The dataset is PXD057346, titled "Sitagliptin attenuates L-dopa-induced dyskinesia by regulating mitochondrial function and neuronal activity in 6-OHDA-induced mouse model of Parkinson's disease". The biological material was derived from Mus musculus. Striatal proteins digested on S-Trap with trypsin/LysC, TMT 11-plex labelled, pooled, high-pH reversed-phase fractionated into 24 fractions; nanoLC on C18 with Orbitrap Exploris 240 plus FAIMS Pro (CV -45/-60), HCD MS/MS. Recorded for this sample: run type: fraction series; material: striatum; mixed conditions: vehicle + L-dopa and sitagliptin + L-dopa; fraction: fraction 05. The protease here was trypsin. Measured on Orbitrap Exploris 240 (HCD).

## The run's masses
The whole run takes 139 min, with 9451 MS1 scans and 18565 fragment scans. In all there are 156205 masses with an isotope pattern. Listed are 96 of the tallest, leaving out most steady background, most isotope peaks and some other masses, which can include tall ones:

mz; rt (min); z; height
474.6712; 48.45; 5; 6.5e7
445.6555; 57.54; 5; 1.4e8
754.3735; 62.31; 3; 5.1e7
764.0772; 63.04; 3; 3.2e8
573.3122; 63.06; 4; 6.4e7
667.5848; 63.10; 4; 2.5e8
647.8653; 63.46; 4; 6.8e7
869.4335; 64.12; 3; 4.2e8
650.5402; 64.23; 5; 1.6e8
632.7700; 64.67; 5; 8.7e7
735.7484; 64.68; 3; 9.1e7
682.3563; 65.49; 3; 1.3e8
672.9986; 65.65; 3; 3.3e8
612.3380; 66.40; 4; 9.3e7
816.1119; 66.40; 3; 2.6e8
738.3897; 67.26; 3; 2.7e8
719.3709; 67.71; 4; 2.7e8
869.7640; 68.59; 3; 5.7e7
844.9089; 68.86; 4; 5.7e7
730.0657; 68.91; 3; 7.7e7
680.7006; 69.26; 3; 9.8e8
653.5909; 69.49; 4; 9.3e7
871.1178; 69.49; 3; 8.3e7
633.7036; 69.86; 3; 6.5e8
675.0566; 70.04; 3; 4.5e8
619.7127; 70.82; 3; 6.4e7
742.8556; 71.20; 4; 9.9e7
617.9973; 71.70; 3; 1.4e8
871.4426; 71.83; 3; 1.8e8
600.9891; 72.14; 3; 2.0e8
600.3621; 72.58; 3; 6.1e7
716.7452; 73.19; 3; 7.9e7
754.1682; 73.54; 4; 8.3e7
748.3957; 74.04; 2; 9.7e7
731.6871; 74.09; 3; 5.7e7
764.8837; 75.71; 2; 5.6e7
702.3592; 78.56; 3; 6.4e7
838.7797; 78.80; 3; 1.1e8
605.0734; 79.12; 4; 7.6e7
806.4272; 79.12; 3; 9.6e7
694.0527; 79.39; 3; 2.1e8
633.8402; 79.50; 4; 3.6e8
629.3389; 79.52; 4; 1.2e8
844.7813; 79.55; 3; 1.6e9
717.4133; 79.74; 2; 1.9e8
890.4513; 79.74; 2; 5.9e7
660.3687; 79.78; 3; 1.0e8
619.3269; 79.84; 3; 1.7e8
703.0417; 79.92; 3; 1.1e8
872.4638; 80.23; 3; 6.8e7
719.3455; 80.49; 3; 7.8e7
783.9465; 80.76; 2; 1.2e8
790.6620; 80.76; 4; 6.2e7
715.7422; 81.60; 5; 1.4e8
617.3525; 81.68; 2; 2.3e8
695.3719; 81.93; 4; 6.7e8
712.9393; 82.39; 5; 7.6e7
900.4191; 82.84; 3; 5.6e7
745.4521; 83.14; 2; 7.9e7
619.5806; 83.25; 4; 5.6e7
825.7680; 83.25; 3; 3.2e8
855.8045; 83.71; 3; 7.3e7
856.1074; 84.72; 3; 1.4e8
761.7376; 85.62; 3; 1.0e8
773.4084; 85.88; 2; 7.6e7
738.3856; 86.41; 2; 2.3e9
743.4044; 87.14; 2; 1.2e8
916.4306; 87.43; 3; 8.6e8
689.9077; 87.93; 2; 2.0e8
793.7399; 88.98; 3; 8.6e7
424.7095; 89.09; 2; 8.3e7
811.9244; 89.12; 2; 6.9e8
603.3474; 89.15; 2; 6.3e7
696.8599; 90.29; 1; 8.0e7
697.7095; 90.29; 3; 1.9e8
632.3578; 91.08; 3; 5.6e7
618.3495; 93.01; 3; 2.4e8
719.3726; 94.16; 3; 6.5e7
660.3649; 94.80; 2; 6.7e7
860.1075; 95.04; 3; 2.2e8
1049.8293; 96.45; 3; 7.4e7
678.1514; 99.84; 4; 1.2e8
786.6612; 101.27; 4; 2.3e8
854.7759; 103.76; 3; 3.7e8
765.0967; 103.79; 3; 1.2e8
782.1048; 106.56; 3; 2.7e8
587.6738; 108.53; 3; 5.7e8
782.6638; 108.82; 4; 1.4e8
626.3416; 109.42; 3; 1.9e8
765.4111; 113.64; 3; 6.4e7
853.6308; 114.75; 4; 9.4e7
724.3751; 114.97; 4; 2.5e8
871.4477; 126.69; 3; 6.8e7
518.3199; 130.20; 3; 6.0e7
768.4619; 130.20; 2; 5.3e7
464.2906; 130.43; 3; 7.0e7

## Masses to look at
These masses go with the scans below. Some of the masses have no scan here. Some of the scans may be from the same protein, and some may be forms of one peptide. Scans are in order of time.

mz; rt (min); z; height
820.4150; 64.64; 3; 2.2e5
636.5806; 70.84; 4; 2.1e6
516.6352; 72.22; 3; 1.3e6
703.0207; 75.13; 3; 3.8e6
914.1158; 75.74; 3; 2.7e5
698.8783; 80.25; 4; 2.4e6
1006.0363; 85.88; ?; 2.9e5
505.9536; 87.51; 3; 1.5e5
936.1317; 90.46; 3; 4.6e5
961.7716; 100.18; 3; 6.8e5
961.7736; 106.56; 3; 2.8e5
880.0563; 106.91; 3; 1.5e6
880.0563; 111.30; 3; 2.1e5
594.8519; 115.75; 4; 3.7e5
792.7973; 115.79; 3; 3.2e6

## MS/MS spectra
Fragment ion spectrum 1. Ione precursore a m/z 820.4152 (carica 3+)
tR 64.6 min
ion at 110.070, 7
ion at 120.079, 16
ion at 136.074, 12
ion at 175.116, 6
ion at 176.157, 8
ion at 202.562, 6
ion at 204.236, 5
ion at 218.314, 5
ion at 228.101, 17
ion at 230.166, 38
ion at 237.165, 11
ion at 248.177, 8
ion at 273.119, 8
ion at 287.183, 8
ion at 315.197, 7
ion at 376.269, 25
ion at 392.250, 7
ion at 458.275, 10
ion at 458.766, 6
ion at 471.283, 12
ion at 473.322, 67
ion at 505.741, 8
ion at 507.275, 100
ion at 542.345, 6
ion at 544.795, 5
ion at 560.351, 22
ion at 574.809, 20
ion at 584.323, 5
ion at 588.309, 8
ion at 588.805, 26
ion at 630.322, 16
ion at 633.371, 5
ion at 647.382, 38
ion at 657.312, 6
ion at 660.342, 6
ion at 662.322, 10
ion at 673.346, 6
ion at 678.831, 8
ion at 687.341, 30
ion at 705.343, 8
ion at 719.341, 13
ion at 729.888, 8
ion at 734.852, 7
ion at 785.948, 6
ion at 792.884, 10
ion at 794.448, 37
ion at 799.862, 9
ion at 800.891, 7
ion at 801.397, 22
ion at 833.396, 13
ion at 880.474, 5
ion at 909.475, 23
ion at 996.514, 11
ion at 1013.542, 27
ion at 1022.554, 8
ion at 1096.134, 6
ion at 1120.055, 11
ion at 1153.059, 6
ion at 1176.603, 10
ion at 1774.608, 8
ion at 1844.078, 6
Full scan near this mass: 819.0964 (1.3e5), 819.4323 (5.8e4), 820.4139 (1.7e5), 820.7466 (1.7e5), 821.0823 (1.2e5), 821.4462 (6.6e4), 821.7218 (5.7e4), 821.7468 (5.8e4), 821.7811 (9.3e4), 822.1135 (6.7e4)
Call: (tmt)-QRSPLSDYM(ox)NLDFSSPK(tmt), probability 0.99
From: Insulin receptor substrate 2 (Irs2, P81122)
Marked peaks:
| m/z | ion |
|---|---|
| 376.269 | y1 |
| 473.322 | y2 |
| 237.165 | y2++ |
| 560.351 | y3 |
| 647.382 | y4 |
| 794.448 | y5 |
| 909.475 | y6 |
| 1022.554 | y7 |
| 1013.542 | b7 |
| 507.275 | b7++ |
| 1176.603 | b8 |
| 588.805 | b8++ |
| 662.322 | b9++ |
| 719.341 | b10++ |
| 833.396 | b12++ |
| 542.345 | y3-H2O |
| 584.323 | b3-NH3 |
| 996.514 | b7-NH3 |
| 120.079 | immonium F |
| 136.074 | immonium Y |
| 230.166 | intact tag |

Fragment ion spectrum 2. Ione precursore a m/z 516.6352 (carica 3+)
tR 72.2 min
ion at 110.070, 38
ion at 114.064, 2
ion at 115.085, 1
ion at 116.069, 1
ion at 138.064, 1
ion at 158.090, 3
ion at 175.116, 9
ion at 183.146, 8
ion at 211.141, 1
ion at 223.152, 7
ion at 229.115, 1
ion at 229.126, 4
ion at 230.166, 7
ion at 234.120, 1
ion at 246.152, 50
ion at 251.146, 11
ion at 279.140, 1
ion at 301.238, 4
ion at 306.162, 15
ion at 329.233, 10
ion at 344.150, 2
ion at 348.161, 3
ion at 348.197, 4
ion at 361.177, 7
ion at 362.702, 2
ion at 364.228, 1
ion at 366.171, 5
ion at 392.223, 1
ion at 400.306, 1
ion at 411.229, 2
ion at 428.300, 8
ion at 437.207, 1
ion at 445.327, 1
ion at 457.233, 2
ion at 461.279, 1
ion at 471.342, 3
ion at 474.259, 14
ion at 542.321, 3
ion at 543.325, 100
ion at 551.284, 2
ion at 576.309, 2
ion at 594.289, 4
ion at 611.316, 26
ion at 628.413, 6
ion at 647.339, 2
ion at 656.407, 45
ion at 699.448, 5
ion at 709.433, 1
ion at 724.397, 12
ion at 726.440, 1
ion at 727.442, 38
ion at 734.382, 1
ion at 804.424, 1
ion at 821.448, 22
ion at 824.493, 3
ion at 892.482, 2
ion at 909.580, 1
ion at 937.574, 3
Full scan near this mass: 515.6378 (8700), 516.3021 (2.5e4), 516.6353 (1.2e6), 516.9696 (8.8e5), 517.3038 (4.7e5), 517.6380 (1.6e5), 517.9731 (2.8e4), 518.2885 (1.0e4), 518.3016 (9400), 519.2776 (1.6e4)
Call: (tmt)-VVDLAPLHLDAR, probability 0.99
From: General transcription factor IIIC, polypeptide 3 (Gtf3c3, Q3TMP1)
Marked peaks:
| m/z | ion |
|---|---|
| 175.116 | y1 |
| 246.152 | y2 |
| 361.177 | y3 |
| 474.259 | y4 |
| 611.316 | y5 |
| 306.162 | y5++ |
| 724.397 | y6 |
| 362.702 | y6++ |
| 821.448 | y7 |
| 411.229 | y7++ |
| 892.482 | y8 |
| 329.233 | b1 |
| 428.300 | b2 |
| 543.325 | b3 |
| 656.407 | b4 |
| 727.442 | b5 |
| 824.493 | b6 |
| 937.574 | b7 |
| 158.090 | y1-NH3 |
| 229.126 | y2-NH3 |
| 344.150 | y3-NH3 |
| 457.233 | y4-NH3 |
| 594.289 | y5-NH3 |
| 804.424 | y7-NH3 |
| 709.433 | b5-H2O |
| 301.238 | a1 |
| 400.306 | a2 |
| 628.413 | a4 |
| 699.448 | a5 |
| 909.580 | a7 |
| 183.146 | int. PL-CO |
| 211.141 | int. PL |
| 223.152 | int. LH-CO |
| 229.115 | int. DL |
| 251.146 | int. LH |
| 348.197 | int. PLH |
| 364.228 | int. LHL |
| 366.171 | int. HLD |
| 437.207 | int. HLDA |
| 461.279 | int. PLHL |
| 647.339 | int. PLHLDA |
| 110.070 | immonium H |
| 230.166 | intact tag |

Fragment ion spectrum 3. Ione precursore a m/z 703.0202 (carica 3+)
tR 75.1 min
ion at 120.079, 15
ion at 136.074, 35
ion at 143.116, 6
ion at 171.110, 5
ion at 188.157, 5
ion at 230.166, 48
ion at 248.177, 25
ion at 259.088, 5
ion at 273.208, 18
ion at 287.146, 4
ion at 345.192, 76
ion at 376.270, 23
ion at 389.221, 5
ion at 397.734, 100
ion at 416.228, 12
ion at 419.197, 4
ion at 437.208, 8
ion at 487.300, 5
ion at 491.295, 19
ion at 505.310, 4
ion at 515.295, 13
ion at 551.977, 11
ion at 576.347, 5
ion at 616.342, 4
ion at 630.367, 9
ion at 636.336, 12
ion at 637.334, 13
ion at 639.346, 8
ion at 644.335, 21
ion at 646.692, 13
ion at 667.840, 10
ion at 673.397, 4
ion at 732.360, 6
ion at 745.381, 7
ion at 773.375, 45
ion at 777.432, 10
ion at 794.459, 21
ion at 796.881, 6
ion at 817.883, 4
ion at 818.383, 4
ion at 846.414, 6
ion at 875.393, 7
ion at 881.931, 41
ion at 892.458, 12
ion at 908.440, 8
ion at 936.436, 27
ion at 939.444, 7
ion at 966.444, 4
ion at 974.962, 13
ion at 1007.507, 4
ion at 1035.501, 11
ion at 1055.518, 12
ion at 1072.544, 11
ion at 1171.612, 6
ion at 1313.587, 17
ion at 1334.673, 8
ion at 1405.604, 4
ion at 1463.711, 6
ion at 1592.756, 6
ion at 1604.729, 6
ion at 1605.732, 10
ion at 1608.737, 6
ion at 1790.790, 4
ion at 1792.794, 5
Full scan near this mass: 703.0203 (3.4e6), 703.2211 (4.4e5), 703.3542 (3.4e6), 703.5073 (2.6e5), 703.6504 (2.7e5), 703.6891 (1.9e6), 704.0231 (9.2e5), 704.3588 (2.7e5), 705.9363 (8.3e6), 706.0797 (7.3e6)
Call: (tmt)-N(deam)AVEEYVYDFRDK(tmt), probability 0.99
From: Heat shock 70 kDa protein 4L (Hspa4l, P48722)
Marked peaks:
| m/z | ion |
|---|---|
| 376.270 | y1 |
| 491.295 | y2 |
| 794.459 | y4 |
| 397.734 | y4++ |
| 1072.544 | y6 |
| 1171.612 | y7 |
| 1334.673 | y8 |
| 667.840 | y8++ |
| 1463.711 | y9 |
| 732.360 | y9++ |
| 1592.756 | y10 |
| 796.881 | y10++ |
| 846.414 | y11++ |
| 881.931 | y12++ |
| 345.192 | b1 |
| 416.228 | b2 |
| 515.295 | b3 |
| 644.335 | b4 |
| 773.375 | b5 |
| 936.436 | b6 |
| 1035.501 | b7 |
| 1313.587 | b9 |
| 630.367 | y3-NH3 |
| 777.432 | y4-NH3 |
| 389.221 | y4-NH3++ |
| 892.458 | y5-NH3 |
| 1055.518 | y6-NH3 |
| 487.300 | a3 |
| 616.342 | a4 |
| 745.381 | a5 |
| 908.440 | a6 |
| 1007.507 | a7 |
| 143.116 | int. AV-CO |
| 171.110 | int. AV |
| 259.088 | int. EE |
| 419.197 | int. DFR |
| 120.079 | immonium F |
| 136.074 | immonium Y |
| 230.166 | intact tag |

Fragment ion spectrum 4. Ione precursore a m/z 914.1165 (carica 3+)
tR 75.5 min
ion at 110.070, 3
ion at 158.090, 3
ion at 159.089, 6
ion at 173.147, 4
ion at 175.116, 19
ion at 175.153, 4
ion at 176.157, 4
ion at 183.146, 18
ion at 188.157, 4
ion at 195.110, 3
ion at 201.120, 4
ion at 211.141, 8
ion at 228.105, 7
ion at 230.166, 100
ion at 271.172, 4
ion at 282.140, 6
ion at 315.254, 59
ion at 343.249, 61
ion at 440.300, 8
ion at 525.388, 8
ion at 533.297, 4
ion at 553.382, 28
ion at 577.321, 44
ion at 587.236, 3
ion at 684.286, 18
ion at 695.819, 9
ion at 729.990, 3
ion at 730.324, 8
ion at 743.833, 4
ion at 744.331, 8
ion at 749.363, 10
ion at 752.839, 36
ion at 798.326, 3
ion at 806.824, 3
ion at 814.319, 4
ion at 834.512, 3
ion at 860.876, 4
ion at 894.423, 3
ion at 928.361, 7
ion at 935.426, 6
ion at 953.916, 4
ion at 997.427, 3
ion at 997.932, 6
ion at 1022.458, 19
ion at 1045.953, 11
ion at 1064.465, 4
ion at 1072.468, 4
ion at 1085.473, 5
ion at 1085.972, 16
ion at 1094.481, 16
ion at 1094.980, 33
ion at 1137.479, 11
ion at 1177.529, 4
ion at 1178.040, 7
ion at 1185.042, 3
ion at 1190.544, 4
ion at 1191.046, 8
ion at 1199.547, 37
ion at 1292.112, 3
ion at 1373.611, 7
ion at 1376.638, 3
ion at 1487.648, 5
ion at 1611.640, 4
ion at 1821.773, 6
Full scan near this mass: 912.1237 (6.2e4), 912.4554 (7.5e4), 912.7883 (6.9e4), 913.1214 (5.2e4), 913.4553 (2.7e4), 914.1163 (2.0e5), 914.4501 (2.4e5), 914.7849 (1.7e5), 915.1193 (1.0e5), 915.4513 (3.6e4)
Call: (tmt)-IPLPPSWTDNPRDSGEGDTTSLR, probability 0.99
From: Ankyrin-1 (Ank1, Q02357)
Marked peaks:
| m/z | ion |
|---|---|
| 175.116 | y1 |
| 577.321 | y5 |
| 749.363 | y7 |
| 935.426 | y9 |
| 1022.458 | y10 |
| 1137.479 | y11 |
| 695.819 | y13++ |
| 752.839 | y14++ |
| 860.876 | y16++ |
| 953.916 | y17++ |
| 997.427 | y18++ |
| 1045.953 | y19++ |
| 1094.481 | y20++ |
| 729.990 | y20+++ |
| 1199.547 | y22++ |
| 343.249 | b1 |
| 440.300 | b2 |
| 553.382 | b3 |
| 834.512 | b6 |
| 158.090 | y1-NH3 |
| 271.172 | y2-NH3 |
| 1373.611 | y13-NH3 |
| 1487.648 | y14-NH3 |
| 743.833 | y14-H2O++ |
| 744.331 | y14-NH3++ |
| 1085.473 | y20-H2O++ |
| 1085.972 | y20-NH3++ |
| 1190.544 | y22-H2O++ |
| 315.254 | a1 |
| 525.388 | a3 |
| 183.146 | int. PL-CO |
| 195.110 | int. PP |
| 201.120 | int. SL |
| 211.141 | int. PL |
| 282.140 | int. PPS |
| 587.236 | int. PSWTD |
| 684.286 | int. PPSWTD |
| 159.089 | immonium W |
| 230.166 | intact tag |
| 997.932 | y18++ 13C |
| 1094.980 | y20++ 13C |
| 1191.046 | y22-H2O++ 13C |

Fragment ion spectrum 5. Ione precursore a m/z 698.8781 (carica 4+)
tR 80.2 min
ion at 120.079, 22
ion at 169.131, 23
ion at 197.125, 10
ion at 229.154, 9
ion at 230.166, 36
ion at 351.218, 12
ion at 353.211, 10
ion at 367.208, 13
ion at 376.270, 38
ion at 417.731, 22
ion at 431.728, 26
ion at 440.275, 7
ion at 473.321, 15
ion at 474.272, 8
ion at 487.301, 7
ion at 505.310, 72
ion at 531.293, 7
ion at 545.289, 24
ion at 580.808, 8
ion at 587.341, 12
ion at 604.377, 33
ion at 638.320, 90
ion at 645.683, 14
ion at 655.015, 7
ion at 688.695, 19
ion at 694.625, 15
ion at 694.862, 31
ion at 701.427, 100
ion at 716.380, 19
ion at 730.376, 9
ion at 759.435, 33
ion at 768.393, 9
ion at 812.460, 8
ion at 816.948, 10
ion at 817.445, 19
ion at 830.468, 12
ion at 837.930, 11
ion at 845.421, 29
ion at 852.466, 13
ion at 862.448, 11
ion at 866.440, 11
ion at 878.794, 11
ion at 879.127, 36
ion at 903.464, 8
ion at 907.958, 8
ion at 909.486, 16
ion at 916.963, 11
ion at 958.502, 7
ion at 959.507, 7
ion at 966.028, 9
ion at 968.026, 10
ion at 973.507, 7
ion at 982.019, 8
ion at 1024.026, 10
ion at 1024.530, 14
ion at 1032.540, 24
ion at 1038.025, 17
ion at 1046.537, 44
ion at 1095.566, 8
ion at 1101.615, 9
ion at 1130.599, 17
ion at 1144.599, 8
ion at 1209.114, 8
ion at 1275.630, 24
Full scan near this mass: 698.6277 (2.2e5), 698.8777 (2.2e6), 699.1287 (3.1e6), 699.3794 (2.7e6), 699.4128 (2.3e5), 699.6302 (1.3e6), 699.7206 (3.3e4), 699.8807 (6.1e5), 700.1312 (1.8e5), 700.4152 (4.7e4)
Call: (tmt)-ARFEELNADLFRGTLEPVEK(tmt), probability 0.99
From: Heat shock-related 70 kDa protein 2 (Hspa2, P17156)
Marked peaks:
| m/z | ion |
|---|---|
| 376.270 | y1 |
| 505.310 | y2 |
| 701.427 | y4 |
| 351.218 | y4++ |
| 830.468 | y5 |
| 1101.615 | y8 |
| 759.435 | y11++ |
| 816.948 | y12++ |
| 852.466 | y13++ |
| 909.486 | y14++ |
| 966.028 | y15++ |
| 229.154 | b2++ |
| 367.208 | b4++ |
| 862.448 | b5 |
| 431.728 | b5++ |
| 545.289 | b7++ |
| 580.808 | b8++ |
| 1275.630 | b9 |
| 638.320 | b9++ |
| 694.862 | b10++ |
| 768.393 | b11++ |
| 982.019 | b15++ |
| 655.015 | b15+++ |
| 1046.537 | b16++ |
| 730.376 | b17+++ |
| 1144.599 | b18++ |
| 1209.114 | b19++ |
| 487.301 | y2-H2O |
| 812.460 | y5-H2O |
| 440.275 | b2-NH3 |
| 587.341 | b3-NH3 |
| 716.380 | b4-NH3 |
| 845.421 | b5-NH3 |
| 958.502 | b6-NH3 |
| 837.930 | b12-NH3++ |
| 866.440 | b13-NH3++ |
| 916.963 | b14-NH3++ |
| 973.507 | b15-NH3++ |
| 1038.025 | b16-NH3++ |
| 694.625 | p-NH3++++ |
| 169.131 | int. PV-CO |
| 197.125 | int. PV |
| 474.272 | int. LFRG |
| 120.079 | immonium F |
| 230.166 | intact tag |
| 817.445 | y12++ 13C |
| 959.507 | b6-NH3 13C |

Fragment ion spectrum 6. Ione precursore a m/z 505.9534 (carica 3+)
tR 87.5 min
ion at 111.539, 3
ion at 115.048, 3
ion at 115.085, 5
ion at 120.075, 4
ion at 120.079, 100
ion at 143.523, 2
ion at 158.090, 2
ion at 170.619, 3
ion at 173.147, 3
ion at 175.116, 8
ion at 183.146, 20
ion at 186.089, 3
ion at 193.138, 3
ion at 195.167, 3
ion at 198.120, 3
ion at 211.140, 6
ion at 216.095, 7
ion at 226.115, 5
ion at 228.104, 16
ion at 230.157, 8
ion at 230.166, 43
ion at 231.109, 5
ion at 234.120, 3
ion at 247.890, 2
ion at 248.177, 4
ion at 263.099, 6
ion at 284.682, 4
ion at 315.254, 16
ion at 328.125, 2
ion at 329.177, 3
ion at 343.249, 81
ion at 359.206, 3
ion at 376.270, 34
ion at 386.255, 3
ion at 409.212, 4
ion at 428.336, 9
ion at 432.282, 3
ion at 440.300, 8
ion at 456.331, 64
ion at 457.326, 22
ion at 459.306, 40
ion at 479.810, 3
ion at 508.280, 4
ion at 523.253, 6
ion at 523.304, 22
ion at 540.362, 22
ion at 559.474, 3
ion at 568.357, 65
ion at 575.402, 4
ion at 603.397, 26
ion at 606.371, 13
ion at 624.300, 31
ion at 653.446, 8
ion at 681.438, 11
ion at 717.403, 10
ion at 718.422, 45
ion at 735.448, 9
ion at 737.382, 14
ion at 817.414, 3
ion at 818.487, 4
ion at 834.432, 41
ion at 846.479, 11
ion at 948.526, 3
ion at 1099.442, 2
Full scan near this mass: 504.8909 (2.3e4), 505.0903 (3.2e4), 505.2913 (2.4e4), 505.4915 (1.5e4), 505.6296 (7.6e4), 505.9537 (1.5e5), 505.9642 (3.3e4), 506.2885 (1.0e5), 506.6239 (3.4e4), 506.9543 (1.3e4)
Call: (tmt)-LLFDQFM(ox)K(tmt), probability 0.99
From: Acyl-coenzyme A thioesterase THEM4 (Them4, Q3UUI3)
Marked peaks:
| m/z | ion |
|---|---|
| 376.270 | y1 |
| 523.304 | y2 |
| 343.249 | b1 |
| 456.331 | b2 |
| 603.397 | b3 |
| 718.422 | b4 |
| 846.479 | b5 |
| 459.306 | y2-CH4SO |
| 606.371 | y3-CH4SO |
| 315.254 | a1 |
| 428.336 | a2 |
| 575.402 | a3 |
| 818.487 | a5 |
| 263.099 | int. FD |
| 120.079 | immonium F |
| 230.166 | intact tag |

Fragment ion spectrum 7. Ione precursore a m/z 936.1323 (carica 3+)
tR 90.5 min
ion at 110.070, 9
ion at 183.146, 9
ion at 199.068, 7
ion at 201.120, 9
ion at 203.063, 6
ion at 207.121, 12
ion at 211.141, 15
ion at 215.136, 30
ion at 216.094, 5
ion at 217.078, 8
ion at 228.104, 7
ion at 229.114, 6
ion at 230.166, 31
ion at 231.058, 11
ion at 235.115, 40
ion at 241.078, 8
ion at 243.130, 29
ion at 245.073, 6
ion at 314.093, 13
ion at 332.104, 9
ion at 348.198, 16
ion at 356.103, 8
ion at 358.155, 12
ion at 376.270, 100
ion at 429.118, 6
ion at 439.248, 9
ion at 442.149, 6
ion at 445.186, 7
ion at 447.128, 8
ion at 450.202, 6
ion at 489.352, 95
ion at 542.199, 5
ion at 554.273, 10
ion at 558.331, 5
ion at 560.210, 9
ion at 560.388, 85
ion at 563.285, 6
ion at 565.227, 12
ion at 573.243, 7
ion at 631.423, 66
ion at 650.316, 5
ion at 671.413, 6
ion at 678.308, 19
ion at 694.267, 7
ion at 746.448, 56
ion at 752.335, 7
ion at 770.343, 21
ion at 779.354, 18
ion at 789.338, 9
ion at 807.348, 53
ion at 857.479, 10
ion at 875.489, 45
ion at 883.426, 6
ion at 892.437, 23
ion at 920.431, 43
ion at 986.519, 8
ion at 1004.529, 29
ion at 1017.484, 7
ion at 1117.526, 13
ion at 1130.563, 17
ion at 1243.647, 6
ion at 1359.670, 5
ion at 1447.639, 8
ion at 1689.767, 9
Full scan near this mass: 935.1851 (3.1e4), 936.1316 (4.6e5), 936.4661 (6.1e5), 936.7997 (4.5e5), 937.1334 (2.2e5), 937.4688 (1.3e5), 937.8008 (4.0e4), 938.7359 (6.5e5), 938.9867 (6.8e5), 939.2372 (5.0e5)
Call: IEDSQPHIPLIDDTDLEEDAALK(tmt), probability 0.99
From: Plasma membrane calcium-transporting ATPase 2 (Atp2b2, Q9R0K7)
Marked peaks:
| m/z | ion |
|---|---|
| 376.270 | y1 |
| 489.352 | y2 |
| 560.388 | y3 |
| 631.423 | y4 |
| 746.448 | y5 |
| 875.489 | y6 |
| 1004.529 | y7 |
| 243.130 | b2 |
| 358.155 | b3 |
| 445.186 | b4 |
| 573.243 | b5 |
| 807.348 | b7 |
| 920.431 | b8 |
| 1017.484 | b9 |
| 1130.563 | b10 |
| 1243.647 | b11 |
| 1689.767 | b15 |
| 857.479 | y6-H2O |
| 986.519 | y7-H2O |
| 789.338 | b7-H2O |
| 215.136 | a2 |
| 779.354 | a7 |
| 892.437 | a8 |
| 183.146 | int. IP-CO |
| 199.068 | int. DT-H2O |
| 201.120 | int. ID-CO |
| 203.063 | int. DS |
| 207.121 | int. PH-CO |
| 211.141 | int. IP |
| 216.094 | int. SQ |
| 217.078 | int. DT |
| 229.114 | int. ID |
| 231.058 | int. DD |
| 235.115 | int. PH |
| 245.073 | int. ED |
| 314.093 | int. EDS-H2O |
| 332.104 | int. EDS |
| 348.198 | int. PHI |
| 439.248 | int. PLID |
| 447.128 | int. DDTD |
| 450.202 | int. SQPH |
| 554.273 | int. PLIDD |
| 558.331 | int. PHIPL |
| 671.413 | int. PHIPLI |
| 110.070 | immonium H |
| 230.166 | intact tag |

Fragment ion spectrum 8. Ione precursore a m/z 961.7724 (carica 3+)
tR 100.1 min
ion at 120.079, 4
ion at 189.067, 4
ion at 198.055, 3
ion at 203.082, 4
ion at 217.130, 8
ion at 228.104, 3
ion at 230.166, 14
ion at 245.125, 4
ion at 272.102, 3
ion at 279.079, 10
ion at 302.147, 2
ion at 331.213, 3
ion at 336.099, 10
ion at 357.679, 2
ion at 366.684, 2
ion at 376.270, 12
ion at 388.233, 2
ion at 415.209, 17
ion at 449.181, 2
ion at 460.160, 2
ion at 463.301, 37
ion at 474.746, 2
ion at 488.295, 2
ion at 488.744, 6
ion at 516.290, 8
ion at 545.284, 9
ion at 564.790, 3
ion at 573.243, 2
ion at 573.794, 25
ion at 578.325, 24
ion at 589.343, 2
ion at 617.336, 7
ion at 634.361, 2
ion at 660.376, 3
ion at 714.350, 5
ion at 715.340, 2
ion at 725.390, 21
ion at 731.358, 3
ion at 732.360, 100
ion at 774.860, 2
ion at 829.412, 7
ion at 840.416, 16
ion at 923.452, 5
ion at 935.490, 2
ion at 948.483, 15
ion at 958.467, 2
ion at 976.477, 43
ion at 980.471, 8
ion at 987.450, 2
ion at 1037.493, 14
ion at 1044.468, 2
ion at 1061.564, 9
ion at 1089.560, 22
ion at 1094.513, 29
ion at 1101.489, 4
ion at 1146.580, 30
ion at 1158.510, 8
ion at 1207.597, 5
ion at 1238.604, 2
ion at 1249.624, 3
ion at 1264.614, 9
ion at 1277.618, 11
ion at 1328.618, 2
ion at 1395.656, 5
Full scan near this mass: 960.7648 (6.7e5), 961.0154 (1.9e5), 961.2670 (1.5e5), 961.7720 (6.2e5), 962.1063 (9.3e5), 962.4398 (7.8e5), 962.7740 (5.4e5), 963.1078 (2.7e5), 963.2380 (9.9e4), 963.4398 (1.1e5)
Call: (tmt)-TGQTDPFLGMMM(ox)GLGGGM(ox)DFDSK(tmt), probability 0.65; else (tmt)-TGQTDPFLGMM(ox)MGLGGGM(ox)DFDSK(tmt), probability 0.35
From: NAD-dependent protein deacetylase sirtuin-2 (Sirt2, Q8VDQ8)
Marked peaks for the leading candidate:
| m/z | ion |
|---|---|
| 376.270 | y1 |
| 463.301 | y2 |
| 578.325 | y3 |
| 725.390 | y4 |
| 840.416 | y5 |
| 987.450 | y6 |
| 1044.468 | y7 |
| 1101.489 | y8 |
| 1158.510 | y9 |
| 1328.618 | y11 |
| 331.213 | b1 |
| 388.233 | b2 |
| 516.290 | b3 |
| 617.336 | b4 |
| 732.360 | b5 |
| 829.412 | b6 |
| 976.477 | b7 |
| 1089.560 | b8 |
| 1146.580 | b9 |
| 1277.618 | b10 |
| 923.452 | y6-CH4SO |
| 980.471 | y7-CH4SO |
| 1037.493 | y8-CH4SO |
| 1094.513 | y9-CH4SO |
| 1207.597 | y10-CH4SO |
| 1264.614 | y11-CH4SO |
| 714.350 | b5-H2O |
| 715.340 | b5-NH3 |
| 958.467 | b7-H2O |
| 488.295 | a3 |
| 589.343 | a4 |
| 948.483 | a7 |
| 1061.564 | a8 |
| 1249.624 | a10 |
| 189.067 | int. GM |
| 217.130 | int. PF-CO |
| 245.125 | int. PF |
| 279.079 | int. MM(ox) |
| 302.147 | int. LGM |
| 336.099 | int. MM(ox)G |
| 449.181 | int. MM(ox)GL |
| 120.079 | immonium F |
| 230.166 | intact tag |

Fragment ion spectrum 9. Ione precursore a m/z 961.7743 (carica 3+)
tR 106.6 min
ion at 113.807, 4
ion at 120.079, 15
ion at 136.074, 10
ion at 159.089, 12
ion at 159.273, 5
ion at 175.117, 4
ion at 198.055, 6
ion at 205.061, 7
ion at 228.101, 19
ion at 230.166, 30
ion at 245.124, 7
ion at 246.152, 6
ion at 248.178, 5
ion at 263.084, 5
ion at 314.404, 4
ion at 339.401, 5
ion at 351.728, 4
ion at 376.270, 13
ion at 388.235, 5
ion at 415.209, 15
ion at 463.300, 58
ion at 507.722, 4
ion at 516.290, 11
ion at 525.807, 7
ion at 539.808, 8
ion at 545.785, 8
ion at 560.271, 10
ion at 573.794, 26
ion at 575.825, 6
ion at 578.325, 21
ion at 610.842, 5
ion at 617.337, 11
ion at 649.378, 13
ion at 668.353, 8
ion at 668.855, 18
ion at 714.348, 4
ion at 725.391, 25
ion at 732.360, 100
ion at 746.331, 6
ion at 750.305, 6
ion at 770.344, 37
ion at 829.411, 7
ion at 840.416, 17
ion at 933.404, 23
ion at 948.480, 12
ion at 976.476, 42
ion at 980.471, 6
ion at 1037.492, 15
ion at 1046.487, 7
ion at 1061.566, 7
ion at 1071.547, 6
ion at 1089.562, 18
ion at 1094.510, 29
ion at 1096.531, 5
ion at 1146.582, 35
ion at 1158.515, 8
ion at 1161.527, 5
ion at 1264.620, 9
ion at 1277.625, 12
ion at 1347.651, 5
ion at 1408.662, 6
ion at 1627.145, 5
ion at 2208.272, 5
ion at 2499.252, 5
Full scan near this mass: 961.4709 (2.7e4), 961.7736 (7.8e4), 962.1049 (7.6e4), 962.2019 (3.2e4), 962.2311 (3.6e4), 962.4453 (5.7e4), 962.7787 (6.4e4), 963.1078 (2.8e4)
Call: (tmt)-TGQTDPFLGMMM(ox)GLGGGM(ox)DFDSK(tmt), probability 0.90; else (tmt)-TGQTDPFLGMM(ox)MGLGGGM(ox)DFDSK(tmt), probability 0.05
From: NAD-dependent protein deacetylase sirtuin-2 (Sirt2, Q8VDQ8)
Marked peaks for the leading candidate:
| m/z | ion |
|---|---|
| 376.270 | y1 |
| 463.300 | y2 |
| 578.325 | y3 |
| 725.391 | y4 |
| 840.416 | y5 |
| 1158.515 | y9 |
| 388.235 | b2 |
| 516.290 | b3 |
| 617.337 | b4 |
| 732.360 | b5 |
| 829.411 | b6 |
| 976.476 | b7 |
| 1089.562 | b8 |
| 1146.582 | b9 |
| 1277.625 | b10 |
| 1408.662 | b11 |
| 980.471 | y7-CH4SO |
| 1037.492 | y8-CH4SO |
| 1094.510 | y9-CH4SO |
| 1264.620 | y11-CH4SO |
| 714.348 | b5-H2O |
| 1071.547 | b8-H2O |
| 948.480 | a7 |
| 1061.566 | a8 |
| 205.061 | int. M(ox)G |
| 245.124 | int. PF |
| 263.084 | int. MM |
| 120.079 | immonium F |
| 230.166 | intact tag |

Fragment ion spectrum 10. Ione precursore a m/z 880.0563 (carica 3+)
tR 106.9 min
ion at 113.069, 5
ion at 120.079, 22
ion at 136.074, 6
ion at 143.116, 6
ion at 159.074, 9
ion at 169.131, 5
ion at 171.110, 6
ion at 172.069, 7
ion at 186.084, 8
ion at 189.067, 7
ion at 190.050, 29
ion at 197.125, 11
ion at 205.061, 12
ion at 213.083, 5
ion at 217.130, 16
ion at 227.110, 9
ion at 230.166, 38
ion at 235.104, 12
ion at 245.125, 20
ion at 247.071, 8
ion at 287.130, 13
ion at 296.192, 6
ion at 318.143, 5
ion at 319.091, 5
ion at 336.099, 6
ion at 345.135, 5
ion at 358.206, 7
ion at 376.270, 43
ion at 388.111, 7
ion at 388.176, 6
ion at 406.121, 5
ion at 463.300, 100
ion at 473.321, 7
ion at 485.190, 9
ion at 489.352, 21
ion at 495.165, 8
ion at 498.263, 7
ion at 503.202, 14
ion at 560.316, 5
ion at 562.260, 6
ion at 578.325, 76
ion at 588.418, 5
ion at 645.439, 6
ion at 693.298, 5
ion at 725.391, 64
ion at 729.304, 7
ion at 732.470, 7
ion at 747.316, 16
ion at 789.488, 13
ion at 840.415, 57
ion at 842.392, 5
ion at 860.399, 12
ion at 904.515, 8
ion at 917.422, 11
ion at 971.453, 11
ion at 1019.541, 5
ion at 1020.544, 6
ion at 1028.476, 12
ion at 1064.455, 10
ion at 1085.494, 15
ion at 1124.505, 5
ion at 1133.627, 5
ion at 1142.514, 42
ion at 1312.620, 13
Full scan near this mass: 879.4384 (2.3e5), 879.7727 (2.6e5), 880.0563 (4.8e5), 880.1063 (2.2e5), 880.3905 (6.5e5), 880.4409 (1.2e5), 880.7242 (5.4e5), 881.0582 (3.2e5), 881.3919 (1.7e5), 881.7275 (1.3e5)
Relative to scan 9, this peptide measures about 245.15 Da lighter. Recurring here: that scan's y1, y2, y3, y4 and y5.
Call: TGQTDPFLGM(ox)MMGLGGGMDFDSK(tmt), probability 0.85; else TGQTDPFLGMM(ox)MGLGGGMDFDSK(tmt), probability 0.05; else TGQTDPFLGMMM(ox)GLGGGMDFDSK(tmt), probability 0.05
From: NAD-dependent protein deacetylase sirtuin-2 (Sirt2, Q8VDQ8)
Marked peaks for the leading candidate:
| m/z | ion |
|---|---|
| 376.270 | y1 |
| 463.300 | y2 |
| 578.325 | y3 |
| 725.391 | y4 |
| 840.415 | y5 |
| 971.453 | y6 |
| 1028.476 | y7 |
| 1085.494 | y8 |
| 1142.514 | y9 |
| 1312.620 | y11 |
| 159.074 | b2 |
| 287.130 | b3 |
| 388.176 | b4 |
| 503.202 | b5 |
| 747.316 | b7 |
| 860.399 | b8 |
| 917.422 | b9 |
| 1064.455 | b10 |
| 560.316 | y3-H2O |
| 1124.505 | y9-H2O |
| 485.190 | b5-H2O |
| 729.304 | b7-H2O |
| 842.392 | b8-H2O |
| 143.116 | int. LG-CO |
| 171.110 | int. LG |
| 172.069 | int. GGG |
| 186.084 | int. GQ |
| 189.067 | int. MG |
| 205.061 | int. GM(ox) |
| 213.083 | int. DP |
| 217.130 | int. PF-CO |
| 245.125 | int. PF |
| 247.071 | int. MD |
| 318.143 | int. LGM(ox) |
| 336.099 | int. GM(ox)M |
| 345.135 | int. QTD |
| 358.206 | int. PFL |
| 562.260 | int. PFLGM(ox) |
| 693.298 | int. PFLGM(ox)M |
| 120.079 | immonium F |
| 230.166 | intact tag |

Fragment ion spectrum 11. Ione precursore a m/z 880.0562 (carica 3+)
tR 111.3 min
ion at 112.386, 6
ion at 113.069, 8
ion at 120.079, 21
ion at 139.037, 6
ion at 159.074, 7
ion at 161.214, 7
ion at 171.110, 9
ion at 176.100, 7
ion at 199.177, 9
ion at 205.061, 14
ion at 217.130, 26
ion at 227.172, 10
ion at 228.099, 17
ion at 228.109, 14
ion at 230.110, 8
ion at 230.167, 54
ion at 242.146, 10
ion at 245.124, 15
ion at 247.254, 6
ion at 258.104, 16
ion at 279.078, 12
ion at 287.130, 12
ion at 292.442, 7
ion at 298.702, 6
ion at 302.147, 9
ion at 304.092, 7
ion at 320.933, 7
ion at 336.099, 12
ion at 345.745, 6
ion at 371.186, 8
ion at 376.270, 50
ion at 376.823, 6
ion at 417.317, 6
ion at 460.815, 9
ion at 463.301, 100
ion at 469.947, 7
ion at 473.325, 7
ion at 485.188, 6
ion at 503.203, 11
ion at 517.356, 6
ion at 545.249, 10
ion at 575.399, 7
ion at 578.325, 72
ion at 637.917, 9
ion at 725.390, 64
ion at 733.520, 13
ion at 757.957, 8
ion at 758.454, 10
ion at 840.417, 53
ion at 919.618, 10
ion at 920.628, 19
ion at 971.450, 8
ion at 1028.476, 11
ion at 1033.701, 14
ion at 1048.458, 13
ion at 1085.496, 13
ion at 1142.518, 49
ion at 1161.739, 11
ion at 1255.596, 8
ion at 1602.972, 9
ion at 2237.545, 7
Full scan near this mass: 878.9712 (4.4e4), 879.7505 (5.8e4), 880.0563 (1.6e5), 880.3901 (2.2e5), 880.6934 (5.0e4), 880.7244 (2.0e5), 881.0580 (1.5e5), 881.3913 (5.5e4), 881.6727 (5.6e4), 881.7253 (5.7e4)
The same precursor as scan 10, but 4 min later. A modification may sit on another residue here, which would move the fragments between the two sites. The peaks in common include that scan's y2, y3, y4, y5, y6, y7, y8 and y9.
Call: TGQTDPFLGMMM(ox)GLGGGMDFDSK(tmt), probability 0.50; else TGQTDPFLGMM(ox)MGLGGGMDFDSK(tmt), probability 0.45
From: NAD-dependent protein deacetylase sirtuin-2 (Sirt2, Q8VDQ8)
Marked peaks for the leading candidate:
| m/z | ion |
|---|---|
| 376.270 | y1 |
| 463.301 | y2 |
| 578.325 | y3 |
| 725.390 | y4 |
| 840.417 | y5 |
| 971.450 | y6 |
| 1028.476 | y7 |
| 1085.496 | y8 |
| 1142.518 | y9 |
| 1255.596 | y10 |
| 159.074 | b2 |
| 287.130 | b3 |
| 503.203 | b5 |
| 1048.458 | b10 |
| 485.188 | b5-H2O |
| 171.110 | int. LG |
| 205.061 | int. M(ox)G |
| 217.130 | int. PF-CO |
| 230.110 | int. QT |
| 245.124 | int. PF |
| 279.078 | int. MM(ox) |
| 302.147 | int. LGM |
| 304.092 | int. GMD |
| 336.099 | int. MM(ox)G |
| 120.079 | immonium F |
| 230.167 | intact tag |

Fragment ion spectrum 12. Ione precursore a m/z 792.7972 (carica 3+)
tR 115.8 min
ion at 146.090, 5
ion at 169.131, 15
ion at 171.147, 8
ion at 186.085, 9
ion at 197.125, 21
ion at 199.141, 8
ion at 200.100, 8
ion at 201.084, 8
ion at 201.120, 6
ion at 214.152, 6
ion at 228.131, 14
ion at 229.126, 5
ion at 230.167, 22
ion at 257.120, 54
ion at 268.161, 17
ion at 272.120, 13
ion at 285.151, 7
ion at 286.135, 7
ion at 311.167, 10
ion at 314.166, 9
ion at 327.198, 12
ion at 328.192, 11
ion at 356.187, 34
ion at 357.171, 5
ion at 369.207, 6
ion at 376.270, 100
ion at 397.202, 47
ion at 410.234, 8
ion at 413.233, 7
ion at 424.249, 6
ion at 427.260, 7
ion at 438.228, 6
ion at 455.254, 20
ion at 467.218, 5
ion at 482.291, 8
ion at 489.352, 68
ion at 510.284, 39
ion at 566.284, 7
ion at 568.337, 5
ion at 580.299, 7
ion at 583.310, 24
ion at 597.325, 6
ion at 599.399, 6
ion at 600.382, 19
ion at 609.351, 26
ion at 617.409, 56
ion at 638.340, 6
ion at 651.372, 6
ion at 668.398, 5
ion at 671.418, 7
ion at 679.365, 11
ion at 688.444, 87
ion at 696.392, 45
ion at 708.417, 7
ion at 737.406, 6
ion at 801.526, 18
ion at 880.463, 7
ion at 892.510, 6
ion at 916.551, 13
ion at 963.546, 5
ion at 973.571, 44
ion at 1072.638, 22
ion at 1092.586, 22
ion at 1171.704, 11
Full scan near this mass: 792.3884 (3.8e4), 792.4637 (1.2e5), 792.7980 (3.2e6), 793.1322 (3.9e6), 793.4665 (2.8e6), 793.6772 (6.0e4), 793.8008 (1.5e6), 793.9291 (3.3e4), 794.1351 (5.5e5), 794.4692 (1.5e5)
Call: AGQVVQIPVAEIVVGDIAQIK(tmt), probability 0.99
From: Plasma membrane calcium-transporting ATPase 2 (Atp2b2, Q9R0K7)
Marked peaks:
| m/z | ion |
|---|---|
| 376.270 | y1 |
| 489.352 | y2 |
| 617.409 | y3 |
| 688.444 | y4 |
| 801.526 | y5 |
| 916.551 | y6 |
| 973.571 | y7 |
| 1072.638 | y8 |
| 1171.704 | y9 |
| 257.120 | b3 |
| 356.187 | b4 |
| 455.254 | b5 |
| 583.310 | b6 |
| 696.392 | b7 |
| 892.510 | b9 |
| 963.546 | b10 |
| 1092.586 | b11 |
| 599.399 | y3-H2O |
| 600.382 | y3-NH3 |
| 671.418 | y4-NH3 |
| 438.228 | b5-NH3 |
| 566.284 | b6-NH3 |
| 679.365 | b7-NH3 |
| 229.126 | a3 |
| 328.192 | a4 |
| 427.260 | a5 |
| 668.398 | a7 |
| 169.131 | int. PV-CO |
| 171.147 | int. VV-CO |
| 186.085 | int. GQ |
| 197.125 | int. PV |
| 199.141 | int. VV |
| 200.100 | int. AQ |
| 201.084 | int. AE |
| 228.131 | int. QV |
| 268.161 | int. PVA |
| 272.120 | int. VGD |
| 285.151 | int. GQV |
| 286.135 | int. GDI |
| 314.166 | int. AEI |
| 327.198 | int. QVV |
| 357.171 | int. GDIA |
| 397.202 | int. PVAE |
| 413.233 | int. VAEI |
| 510.284 | int. PVAEI |
| 609.351 | int. PVAEIV |
| 230.167 | intact tag |

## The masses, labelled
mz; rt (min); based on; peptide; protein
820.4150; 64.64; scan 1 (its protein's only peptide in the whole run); (tmt)-QRSPLSDYM(ox)NLDFSSPK(tmt); Irs2 (rests on one peptide)
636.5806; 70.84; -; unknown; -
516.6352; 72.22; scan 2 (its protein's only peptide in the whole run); (tmt)-VVDLAPLHLDAR; Gtf3c3 (rests on one peptide)
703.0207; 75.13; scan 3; (tmt)-N(deam)AVEEYVYDFRDK(tmt); Hspa4l
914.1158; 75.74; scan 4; (tmt)-IPLPPSWTDNPRDSGEGDTTSLR; Ank1
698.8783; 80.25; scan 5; (tmt)-ARFEELNADLFRGTLEPVEK(tmt); Hspa2
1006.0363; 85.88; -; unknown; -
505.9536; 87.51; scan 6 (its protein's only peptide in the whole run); (tmt)-LLFDQFM(ox)K(tmt); Them4 (rests on one peptide)
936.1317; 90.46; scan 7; IEDSQPHIPLIDDTDLEEDAALK(tmt); Atp2b2
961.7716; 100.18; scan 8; (tmt)-TGQTDPFLGMMM(ox)GLGGGM(ox)DFDSK(tmt) (site uncertain); Sirt2
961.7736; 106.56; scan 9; (tmt)-TGQTDPFLGMMM(ox)GLGGGM(ox)DFDSK(tmt) (site uncertain); Sirt2
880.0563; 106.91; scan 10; TGQTDPFLGM(ox)MMGLGGGMDFDSK(tmt) (site uncertain); Sirt2
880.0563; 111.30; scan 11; TGQTDPFLGMMM(ox)GLGGGMDFDSK(tmt) (site uncertain); Sirt2
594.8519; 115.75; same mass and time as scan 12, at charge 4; AGQVVQIPVAEIVVGDIAQIK(tmt); Atp2b2
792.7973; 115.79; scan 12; AGQVVQIPVAEIVVGDIAQIK(tmt); Atp2b2

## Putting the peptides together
- Scans 7 and 12: 2 peptides of Plasma membrane calcium-transporting ATPase 2 (Atp2b2, Q9R0K7). These scans cover residues 197-217 and 1130-1152 of its 1198 residues.